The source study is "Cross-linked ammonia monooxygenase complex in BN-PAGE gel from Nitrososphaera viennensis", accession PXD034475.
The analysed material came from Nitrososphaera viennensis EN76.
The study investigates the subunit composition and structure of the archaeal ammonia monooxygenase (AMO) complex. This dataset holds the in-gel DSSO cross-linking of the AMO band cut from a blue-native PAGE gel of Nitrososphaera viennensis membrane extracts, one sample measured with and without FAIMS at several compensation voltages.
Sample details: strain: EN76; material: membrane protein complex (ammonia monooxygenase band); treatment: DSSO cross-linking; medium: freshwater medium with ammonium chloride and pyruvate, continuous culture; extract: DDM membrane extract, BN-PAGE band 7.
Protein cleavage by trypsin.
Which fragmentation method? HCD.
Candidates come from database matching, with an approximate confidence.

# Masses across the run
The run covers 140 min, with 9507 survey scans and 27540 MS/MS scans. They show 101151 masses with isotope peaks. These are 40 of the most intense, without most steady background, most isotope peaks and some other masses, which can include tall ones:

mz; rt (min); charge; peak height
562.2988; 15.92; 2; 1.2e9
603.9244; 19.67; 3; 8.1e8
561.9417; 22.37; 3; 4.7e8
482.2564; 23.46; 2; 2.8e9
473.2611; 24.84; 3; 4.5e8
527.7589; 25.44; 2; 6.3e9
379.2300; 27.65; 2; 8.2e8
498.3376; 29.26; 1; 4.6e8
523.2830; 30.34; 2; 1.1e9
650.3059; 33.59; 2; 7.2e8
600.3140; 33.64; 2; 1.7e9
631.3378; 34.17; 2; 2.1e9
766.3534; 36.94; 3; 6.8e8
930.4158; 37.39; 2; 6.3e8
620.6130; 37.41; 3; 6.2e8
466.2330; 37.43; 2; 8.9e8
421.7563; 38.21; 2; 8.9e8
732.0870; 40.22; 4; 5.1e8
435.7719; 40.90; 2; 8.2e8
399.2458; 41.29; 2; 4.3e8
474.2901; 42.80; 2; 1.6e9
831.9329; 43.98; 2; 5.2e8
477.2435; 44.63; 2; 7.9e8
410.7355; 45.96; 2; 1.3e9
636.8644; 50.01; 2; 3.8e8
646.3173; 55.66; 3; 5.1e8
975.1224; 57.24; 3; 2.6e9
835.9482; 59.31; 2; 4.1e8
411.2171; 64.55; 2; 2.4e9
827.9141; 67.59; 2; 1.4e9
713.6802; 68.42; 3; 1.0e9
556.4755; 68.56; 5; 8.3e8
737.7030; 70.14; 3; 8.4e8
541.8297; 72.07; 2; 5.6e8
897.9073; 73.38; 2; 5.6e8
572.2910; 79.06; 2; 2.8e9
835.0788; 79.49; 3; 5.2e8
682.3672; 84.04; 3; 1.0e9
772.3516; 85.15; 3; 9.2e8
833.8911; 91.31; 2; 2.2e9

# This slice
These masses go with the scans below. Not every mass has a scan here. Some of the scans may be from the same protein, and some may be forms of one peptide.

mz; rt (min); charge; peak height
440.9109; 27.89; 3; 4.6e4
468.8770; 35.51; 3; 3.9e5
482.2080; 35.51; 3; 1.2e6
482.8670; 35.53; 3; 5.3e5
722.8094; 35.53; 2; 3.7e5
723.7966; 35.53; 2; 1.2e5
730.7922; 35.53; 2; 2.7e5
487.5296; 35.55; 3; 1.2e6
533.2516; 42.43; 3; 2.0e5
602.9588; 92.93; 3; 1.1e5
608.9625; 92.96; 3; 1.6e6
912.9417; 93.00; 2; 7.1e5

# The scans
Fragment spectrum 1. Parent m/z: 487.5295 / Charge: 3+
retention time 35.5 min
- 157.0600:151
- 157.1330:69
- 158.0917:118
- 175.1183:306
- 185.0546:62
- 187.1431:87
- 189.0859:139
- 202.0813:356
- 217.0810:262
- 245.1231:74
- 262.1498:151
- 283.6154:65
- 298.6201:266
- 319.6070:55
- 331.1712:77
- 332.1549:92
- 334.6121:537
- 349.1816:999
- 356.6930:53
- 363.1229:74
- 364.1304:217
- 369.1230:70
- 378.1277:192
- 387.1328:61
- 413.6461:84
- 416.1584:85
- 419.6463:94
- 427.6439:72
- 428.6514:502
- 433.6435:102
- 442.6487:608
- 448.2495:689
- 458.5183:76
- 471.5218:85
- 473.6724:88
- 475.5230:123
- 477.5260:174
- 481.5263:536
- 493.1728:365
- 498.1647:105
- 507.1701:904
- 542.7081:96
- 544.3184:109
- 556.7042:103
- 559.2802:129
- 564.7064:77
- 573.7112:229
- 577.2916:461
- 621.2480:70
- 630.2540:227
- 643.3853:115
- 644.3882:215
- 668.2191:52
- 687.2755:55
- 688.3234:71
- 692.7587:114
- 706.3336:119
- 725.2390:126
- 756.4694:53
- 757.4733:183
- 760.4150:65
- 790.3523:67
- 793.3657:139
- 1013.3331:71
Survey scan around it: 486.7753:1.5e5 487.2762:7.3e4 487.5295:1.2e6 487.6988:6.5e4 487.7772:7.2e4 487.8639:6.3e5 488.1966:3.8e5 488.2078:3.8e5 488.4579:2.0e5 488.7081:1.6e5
Annotation:
- y1, 175.12
- y2, 262.15
- y3, 349.18
- y4, 448.25
- y5, 577.29
- y6, 706.33
- y7, 793.37
- y8 2+, 473.67
- y10 2+, 573.71
- y11 2+, 630.25
- y12 2+, 687.28
- y12 3+, 458.52
- b2, 202.08
- b6, 668.22
- b9, 1013.33
- y1-NH3, 158.09
- y2-NH3, 245.12
- y3-H2O, 331.17
- y3-NH3, 332.15
- y5-H2O, 559.28
- y6-H2O, 688.32
- y10-H2O 2+, 564.71
- y11-H2O 2+, 621.25
- b2-NH3, 185.05
- prec-H2O 3+, 481.53
- int SE-CO, 189.09
- int SE, 217.08
First choice: SNLAEDSEEVSSR plus a calcium ion in place of two protons (+37.947 Da), site not determined (90%)

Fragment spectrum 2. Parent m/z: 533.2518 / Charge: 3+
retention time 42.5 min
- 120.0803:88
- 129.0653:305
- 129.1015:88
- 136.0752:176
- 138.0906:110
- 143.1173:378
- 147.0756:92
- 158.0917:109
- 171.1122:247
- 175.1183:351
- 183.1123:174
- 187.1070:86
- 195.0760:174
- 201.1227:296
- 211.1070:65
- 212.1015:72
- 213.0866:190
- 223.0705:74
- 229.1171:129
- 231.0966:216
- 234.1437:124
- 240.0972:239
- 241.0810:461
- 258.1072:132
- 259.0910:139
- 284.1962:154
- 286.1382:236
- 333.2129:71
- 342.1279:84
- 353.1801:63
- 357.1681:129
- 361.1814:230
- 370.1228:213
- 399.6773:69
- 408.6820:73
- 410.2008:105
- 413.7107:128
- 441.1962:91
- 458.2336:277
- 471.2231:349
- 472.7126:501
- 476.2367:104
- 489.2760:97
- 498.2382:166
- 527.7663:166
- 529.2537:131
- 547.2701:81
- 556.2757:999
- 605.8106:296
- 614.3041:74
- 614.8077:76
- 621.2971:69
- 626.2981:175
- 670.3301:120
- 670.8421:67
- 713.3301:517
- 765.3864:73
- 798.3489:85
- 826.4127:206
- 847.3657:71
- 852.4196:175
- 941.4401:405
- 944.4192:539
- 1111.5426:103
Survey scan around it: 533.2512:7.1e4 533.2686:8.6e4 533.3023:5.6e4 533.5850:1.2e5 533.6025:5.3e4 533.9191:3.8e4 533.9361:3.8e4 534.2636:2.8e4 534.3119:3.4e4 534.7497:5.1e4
Annotation:
- y1, 175.12
- y3, 361.18
- y4, 498.24
- y5, 626.30
- y6, 713.33
- y6 2+, 357.17
- y7, 826.41
- y7 2+, 413.71
- y8, 941.44
- y8 2+, 471.22
- y9 2+, 527.77
- y10, 1111.54
- y10 2+, 556.28
- y11 2+, 605.81
- y12 2+, 670.33
- b2, 259.09
- y1-NH3, 158.09
- y10-H2O 2+, 547.27
- b2-H2O, 241.08
- b3-H2O, 370.12
- a2, 231.10
- int GL-CO, 143.12
- int GL, 171.11
- int LS-H2O, 183.11
- int LS, 201.12
- int EV-H2O, 211.11
- int EV, 229.12
- int EVG, 286.14
First choice: EEEVGLDLSQHGER (99%)

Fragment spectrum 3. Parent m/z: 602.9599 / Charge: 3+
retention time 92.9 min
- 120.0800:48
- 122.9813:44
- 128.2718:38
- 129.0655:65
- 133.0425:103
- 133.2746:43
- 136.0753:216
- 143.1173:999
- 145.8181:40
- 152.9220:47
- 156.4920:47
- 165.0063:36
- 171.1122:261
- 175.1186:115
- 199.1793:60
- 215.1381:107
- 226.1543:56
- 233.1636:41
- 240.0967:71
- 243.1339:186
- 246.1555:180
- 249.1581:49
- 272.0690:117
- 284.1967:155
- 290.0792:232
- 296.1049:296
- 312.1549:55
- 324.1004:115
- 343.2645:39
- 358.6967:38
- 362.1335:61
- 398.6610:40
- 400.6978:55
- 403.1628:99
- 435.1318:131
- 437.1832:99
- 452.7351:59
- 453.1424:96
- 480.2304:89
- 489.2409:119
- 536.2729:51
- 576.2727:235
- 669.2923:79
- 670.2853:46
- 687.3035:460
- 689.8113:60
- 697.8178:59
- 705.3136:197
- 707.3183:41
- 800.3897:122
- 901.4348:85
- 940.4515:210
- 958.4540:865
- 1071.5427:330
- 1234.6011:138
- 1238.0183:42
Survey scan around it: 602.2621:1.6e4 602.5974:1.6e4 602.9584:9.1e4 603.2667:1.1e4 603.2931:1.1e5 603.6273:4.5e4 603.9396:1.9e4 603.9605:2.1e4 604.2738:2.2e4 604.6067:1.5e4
Annotation:
- y1, 175.12
- y2, 246.16
- y5, 489.24
- y6, 576.27
- y7, 687.30
- y8, 800.39
- y8 2+, 400.70
- y9, 901.43
- y10, 958.45
- y11, 1071.54
- y11 2+, 536.27
- y12, 1234.60
- y13 2+, 697.82
- b2, 171.11
- b3, 284.20
- y7-H2O, 669.29
- y10-H2O, 940.45
- a2, 143.12
- int TI, 215.14
- int IE, 243.13
- int EC(+57.02)-H2O, 272.07
- int EC(+57.02), 290.08
- int C(+57.02)Y-CO, 296.10
- int IE(-18.01)S, 312.15
- int C(+57.02)Y, 324.10
- int IEC(+57.02), 403.16
- int EC(+57.02)Y-H2O, 435.13
- int C(+57.02)YL, 437.18
- int EC(+57.02)Y, 453.14
- C(cam) immonium, 133.04
- Y immonium, 136.08
First choice: GIIEC(+57.02)YLGTIE(-18.01)SGGEAR (90%)

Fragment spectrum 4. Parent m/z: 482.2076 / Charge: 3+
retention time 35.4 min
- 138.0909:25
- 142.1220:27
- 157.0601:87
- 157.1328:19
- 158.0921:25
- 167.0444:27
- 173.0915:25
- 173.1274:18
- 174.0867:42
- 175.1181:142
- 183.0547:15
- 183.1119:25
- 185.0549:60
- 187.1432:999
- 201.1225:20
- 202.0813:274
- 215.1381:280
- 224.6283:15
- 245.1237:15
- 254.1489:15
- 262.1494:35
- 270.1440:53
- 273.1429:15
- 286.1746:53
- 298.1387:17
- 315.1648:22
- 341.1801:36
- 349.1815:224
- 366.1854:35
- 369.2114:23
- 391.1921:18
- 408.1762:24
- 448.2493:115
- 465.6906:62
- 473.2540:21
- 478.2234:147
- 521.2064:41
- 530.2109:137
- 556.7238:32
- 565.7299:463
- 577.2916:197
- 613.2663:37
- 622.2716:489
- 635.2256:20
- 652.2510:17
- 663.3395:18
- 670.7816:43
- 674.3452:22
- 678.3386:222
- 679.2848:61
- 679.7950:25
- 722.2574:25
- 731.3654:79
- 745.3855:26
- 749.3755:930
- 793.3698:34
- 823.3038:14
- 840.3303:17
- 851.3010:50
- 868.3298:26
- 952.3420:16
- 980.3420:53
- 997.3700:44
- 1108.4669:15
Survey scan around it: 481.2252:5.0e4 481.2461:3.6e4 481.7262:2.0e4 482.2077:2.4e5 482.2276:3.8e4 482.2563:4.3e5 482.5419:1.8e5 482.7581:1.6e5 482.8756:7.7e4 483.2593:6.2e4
Compared with scan 1, the neutral mass is about 15.97 Da lighter. The peaks in common include that scan's b2, y1, y2, y3, y4, y5 and y7. Shifted by that mass, divided by the ion's charge: scan 1's b6 to 652.25, b9 to 997.37, y8 2+ to 465.69, y10 2+ to 565.73, y11 2+ to 622.27.
Annotation:
- y1, 175.12
- y2, 262.15
- y3, 349.18
- y4, 448.25
- y4 2+, 224.63
- y5, 577.29
- y7, 793.37
- y8 2+, 465.69
- y9 2+, 530.21
- y10 2+, 565.73
- y11 2+, 622.27
- b2, 202.08
- b3, 315.16
- b6, 652.25
- b8, 868.33
- b9, 997.37
- y1-NH3, 158.09
- y2-NH3, 245.12
- y9-H2O 2+, 521.21
- y10-H2O 2+, 556.72
- y11-H2O 2+, 613.27
- y12-NH3 2+, 670.78
- b2-NH3, 185.05
- b3-NH3, 298.14
- b6-NH3, 635.23
- b7-NH3, 722.26
- b8-NH3, 851.30
- b9-NH3, 980.34
- a2, 174.09
- a8, 840.33
First choice: SNLAEDSEEVSSR, carrying a sodium ion in place of a proton (+21.982 Da) at an undetermined site (90%)

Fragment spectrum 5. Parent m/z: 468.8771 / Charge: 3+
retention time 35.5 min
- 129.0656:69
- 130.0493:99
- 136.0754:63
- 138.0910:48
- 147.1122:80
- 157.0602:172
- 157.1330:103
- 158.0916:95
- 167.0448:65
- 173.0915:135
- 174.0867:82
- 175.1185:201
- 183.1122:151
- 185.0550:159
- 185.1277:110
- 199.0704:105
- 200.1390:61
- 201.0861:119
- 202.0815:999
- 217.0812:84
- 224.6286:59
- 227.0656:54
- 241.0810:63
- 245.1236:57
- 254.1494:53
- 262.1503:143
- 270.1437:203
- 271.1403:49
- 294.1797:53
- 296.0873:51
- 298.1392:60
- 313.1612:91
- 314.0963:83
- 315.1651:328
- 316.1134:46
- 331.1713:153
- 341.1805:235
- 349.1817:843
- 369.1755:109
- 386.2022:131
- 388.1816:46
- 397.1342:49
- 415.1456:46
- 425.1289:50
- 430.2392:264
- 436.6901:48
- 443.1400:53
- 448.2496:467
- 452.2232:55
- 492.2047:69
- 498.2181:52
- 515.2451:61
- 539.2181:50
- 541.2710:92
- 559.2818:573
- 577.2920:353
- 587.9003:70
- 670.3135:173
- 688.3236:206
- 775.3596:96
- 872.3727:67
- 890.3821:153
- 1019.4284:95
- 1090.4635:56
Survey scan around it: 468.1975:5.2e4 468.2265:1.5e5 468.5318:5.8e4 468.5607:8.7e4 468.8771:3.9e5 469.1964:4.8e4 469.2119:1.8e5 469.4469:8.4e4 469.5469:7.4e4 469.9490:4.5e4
Relative to scan 4, this peptide measures about 39.99 Da lighter. The peaks in common include that scan's b2, b3, y1, y2, y3, y4 and y4 2+.
Annotation:
- y1, 175.12
- y2, 262.15
- y3, 349.18
- y4, 448.25
- y4 2+, 224.63
- y5, 559.28
- y6, 688.32
- y7, 775.36
- y7 2+, 388.18
- y8, 890.38
- y9, 1019.43
- y10, 1090.46
- b2, 202.08
- b3, 315.17
- b4, 386.20
- b5, 515.25
- y1-NH3, 158.09
- y2-NH3, 245.12
- y3-H2O, 331.17
- y4-H2O, 430.24
- y5-H2O, 541.27
- y5-H2O 2+, 271.14
- y6-H2O, 670.31
- y8-H2O, 872.37
- y8-H2O 2+, 436.69
- b2-NH3, 185.06
- b3-NH3, 298.14
- b4-NH3, 369.18
- b5-NH3, 498.22
- a2, 174.09
- int LA-CO, 157.13
- int AE-CO, 173.09
- int LA, 185.13
- int SE-H2O, 199.07
- int AE, 201.09
- int SE, 217.08
- int EE(-18.01), 241.08
- int AED, 316.11
- int DSEE(-18.01), 443.14
First choice: SNLAEDSEE(-18.01)VSSR (50%) or SNLAEDSE(-18.01)EVSSR (35%)

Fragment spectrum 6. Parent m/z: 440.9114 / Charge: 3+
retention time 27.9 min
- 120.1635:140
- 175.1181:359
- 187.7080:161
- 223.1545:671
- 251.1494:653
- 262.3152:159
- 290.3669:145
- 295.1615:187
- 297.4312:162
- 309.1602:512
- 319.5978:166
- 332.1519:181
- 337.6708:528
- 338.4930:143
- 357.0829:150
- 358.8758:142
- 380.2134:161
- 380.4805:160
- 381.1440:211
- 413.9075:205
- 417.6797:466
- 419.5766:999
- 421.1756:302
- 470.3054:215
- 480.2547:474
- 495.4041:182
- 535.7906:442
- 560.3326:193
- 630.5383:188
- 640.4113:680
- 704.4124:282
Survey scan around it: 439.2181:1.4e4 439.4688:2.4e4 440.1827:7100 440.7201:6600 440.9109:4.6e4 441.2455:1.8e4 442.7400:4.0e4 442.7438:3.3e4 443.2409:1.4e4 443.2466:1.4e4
Annotation:
- y1, 175.12
- y6, 704.41
- y10 2+, 535.79
- b2, 251.15
- b5, 480.25
- b6 2+, 309.16
- b7 2+, 337.67
- y4-CH4SO, 470.31
- y6-CH4SO, 640.41
- a2, 223.15
- prec-CH4SO 3+, 419.58
First choice: HITAGHGIM(+15.99)LVR (90%)

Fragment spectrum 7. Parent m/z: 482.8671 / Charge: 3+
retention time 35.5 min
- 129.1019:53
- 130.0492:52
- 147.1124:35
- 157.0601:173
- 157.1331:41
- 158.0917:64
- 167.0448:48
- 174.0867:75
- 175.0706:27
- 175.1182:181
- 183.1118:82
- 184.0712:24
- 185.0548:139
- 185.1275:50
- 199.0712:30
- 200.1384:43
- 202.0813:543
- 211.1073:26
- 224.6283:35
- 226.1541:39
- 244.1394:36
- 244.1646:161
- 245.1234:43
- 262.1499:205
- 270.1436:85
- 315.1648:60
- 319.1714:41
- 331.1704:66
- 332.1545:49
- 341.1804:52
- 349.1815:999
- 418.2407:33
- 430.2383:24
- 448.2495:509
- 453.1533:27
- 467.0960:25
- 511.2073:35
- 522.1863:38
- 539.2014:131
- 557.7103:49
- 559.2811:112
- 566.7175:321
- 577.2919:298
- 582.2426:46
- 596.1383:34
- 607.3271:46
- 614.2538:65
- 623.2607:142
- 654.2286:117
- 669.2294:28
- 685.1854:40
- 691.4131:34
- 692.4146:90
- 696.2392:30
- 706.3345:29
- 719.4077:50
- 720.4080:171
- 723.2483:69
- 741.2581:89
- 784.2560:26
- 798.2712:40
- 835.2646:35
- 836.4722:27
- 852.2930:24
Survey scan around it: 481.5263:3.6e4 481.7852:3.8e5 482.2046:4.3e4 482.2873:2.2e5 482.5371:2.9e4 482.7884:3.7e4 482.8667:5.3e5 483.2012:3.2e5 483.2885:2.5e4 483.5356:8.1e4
Against scan 4, the neutral mass is about 1.98 Da heavier. Shared peaks include that scan's b2, b3, y1, y2, y3, y4, y4 2+ and y5. Moved by the same mass, divided by the ion's charge: scan 4's b6 to 654.23, y10 2+ to 566.72, y11 2+ to 623.26.
Annotation:
- y1, 175.12
- y2, 262.15
- y3, 349.18
- y4, 448.25
- y4 2+, 224.63
- y5, 577.29
- y6, 706.33
- y10 2+, 566.72
- y11 2+, 623.26
- b2, 202.08
- b3, 315.16
- b5, 539.20
- b6, 654.23
- b7, 741.26
- y1-NH3, 158.09
- y2-H2O, 244.14
- y2-NH3, 245.12
- y3-H2O, 331.17
- y3-NH3, 332.15
- y4-H2O, 430.24
- y5-H2O, 559.28
- y10-H2O 2+, 557.71
- y11-H2O 2+, 614.25
- b2-H2O, 184.07
- b2-NH3, 185.05
- b7-H2O, 723.25
- b8-H2O, 852.29
- a2, 174.09
- a5, 511.21
- int SS-H2O, 157.06
- int LA-CO, 157.13
- int SS, 175.07
- int LA, 185.13
- int LAE(+23.96)D, 453.15
First choice: SNLAEDSEEVSSR + an aluminium ion in place of three protons (+23.958 Da) (site open) (90%)

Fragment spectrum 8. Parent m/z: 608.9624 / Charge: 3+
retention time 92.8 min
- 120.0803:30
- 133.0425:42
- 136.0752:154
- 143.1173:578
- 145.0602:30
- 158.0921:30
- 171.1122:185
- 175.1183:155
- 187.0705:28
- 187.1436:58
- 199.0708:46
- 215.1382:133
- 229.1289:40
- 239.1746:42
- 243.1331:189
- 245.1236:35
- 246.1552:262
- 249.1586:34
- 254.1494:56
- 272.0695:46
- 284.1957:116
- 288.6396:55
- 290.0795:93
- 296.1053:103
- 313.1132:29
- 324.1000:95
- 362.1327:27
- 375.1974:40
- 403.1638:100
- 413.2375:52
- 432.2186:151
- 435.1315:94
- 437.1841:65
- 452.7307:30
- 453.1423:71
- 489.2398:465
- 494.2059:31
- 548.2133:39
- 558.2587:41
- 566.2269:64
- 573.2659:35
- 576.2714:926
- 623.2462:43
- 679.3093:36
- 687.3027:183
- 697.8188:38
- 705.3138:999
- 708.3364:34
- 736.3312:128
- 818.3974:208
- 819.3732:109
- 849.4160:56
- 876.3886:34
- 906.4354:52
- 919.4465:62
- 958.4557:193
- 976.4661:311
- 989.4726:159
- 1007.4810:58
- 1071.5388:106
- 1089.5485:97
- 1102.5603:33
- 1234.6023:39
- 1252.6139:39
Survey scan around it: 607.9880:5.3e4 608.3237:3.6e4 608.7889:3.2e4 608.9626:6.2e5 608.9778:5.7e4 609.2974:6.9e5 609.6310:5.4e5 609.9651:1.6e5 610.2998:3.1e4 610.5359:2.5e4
Against scan 3, this peptide measures about 18.01 Da heavier. The peaks in common include that scan's b2, b3, y1, y2, y5 and y6. Shifted by that mass: scan 3's y7 to 705.31, y8 to 818.40, y9 to 919.45, y10 to 976.47, y11 to 1089.55.
Annotation:
- y1, 175.12
- y2, 246.16
- y3, 375.20
- y4, 432.22
- y5, 489.24
- y5 2+, 245.12
- y6, 576.27
- y6 2+, 288.64
- y7, 705.31
- y8, 818.40
- y9, 919.45
- y10, 976.47
- y11, 1089.55
- y12, 1252.61
- b2, 171.11
- b3, 284.20
- b4, 413.24
- b5, 573.27
- b6, 736.33
- b7, 849.42
- b8, 906.44
- b9, 1007.48
- y1-NH3, 158.09
- y2-NH3, 229.13
- y6-H2O, 558.26
- y7-H2O, 687.30
- y10-H2O, 958.46
- y11-H2O, 1071.54
- y12-H2O, 1234.60
- y13-H2O 2+, 697.82
- y15-NH3 2+, 819.37
- b9-H2O, 989.47
- b10-H2O, 1102.56
- a2, 143.12
- a6, 708.34
- int SG, 145.06
- int GE, 187.07
- int TI-CO, 187.14
- int TI, 215.14
- int IE, 243.13
- int EC(+57.02)-H2O, 272.07
- int EC(+57.02), 290.08
- int C(+57.02)Y-CO, 296.11
- int C(+57.02)Y, 324.10
- int IEC(+57.02), 403.16
- int EC(+57.02)Y-H2O, 435.13
- int C(+57.02)YL, 437.18
- int EC(+57.02)Y, 453.14
- int C(+57.02)YLG, 494.21
- int IEC(+57.02)Y, 566.23
- C(cam) immonium, 133.04
- Y immonium, 136.08
First choice: GIIEC(+57.02)YLGTIESGGEAR (99%)

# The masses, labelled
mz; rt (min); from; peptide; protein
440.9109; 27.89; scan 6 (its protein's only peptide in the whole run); HITAGHGIM(+15.99)LVR; rpl24e (rests on one peptide)
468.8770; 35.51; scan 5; SNLAEDSEE(-18.01)VSSR (site uncertain); histidine kinase (A0A060HFY7)
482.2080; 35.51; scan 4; SNLAEDSEEVSSR plus a sodium ion in place of a proton (+21.982 Da), site not determined; histidine kinase (A0A060HFY7)
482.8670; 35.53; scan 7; SNLAEDSEEVSSR with an aluminium ion in place of three protons (+23.958 Da) (unlocalised); histidine kinase (A0A060HFY7)
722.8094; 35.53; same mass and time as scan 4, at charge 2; SNLAEDSEEVSSR plus a sodium ion in place of a proton (+21.982 Da), site not determined; histidine kinase (A0A060HFY7)
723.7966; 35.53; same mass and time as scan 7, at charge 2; SNLAEDSEEVSSR plus an aluminium ion in place of three protons (+23.958 Da), site not determined; histidine kinase (A0A060HFY7)
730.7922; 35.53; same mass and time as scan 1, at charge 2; SNLAEDSEEVSSR, carrying a calcium ion in place of two protons (+37.947 Da) at an undetermined site; histidine kinase (A0A060HFY7)
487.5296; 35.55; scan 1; SNLAEDSEEVSSR and a calcium ion in place of two protons (+37.947 Da), position not fixed by the fragments; histidine kinase (A0A060HFY7)
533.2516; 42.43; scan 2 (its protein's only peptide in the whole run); EEEVGLDLSQHGER; amt2 (rests on one peptide)
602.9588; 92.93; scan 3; GIIEC(+57.02)YLGTIE(-18.01)SGGEAR; DUF11 domain-containing protein (A0A060HFX5)
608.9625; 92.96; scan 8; GIIEC(+57.02)YLGTIESGGEAR; DUF11 domain-containing protein (A0A060HFX5)
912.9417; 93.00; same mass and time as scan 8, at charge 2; GIIEC(+57.02)YLGTIESGGEAR; DUF11 domain-containing protein (A0A060HFX5)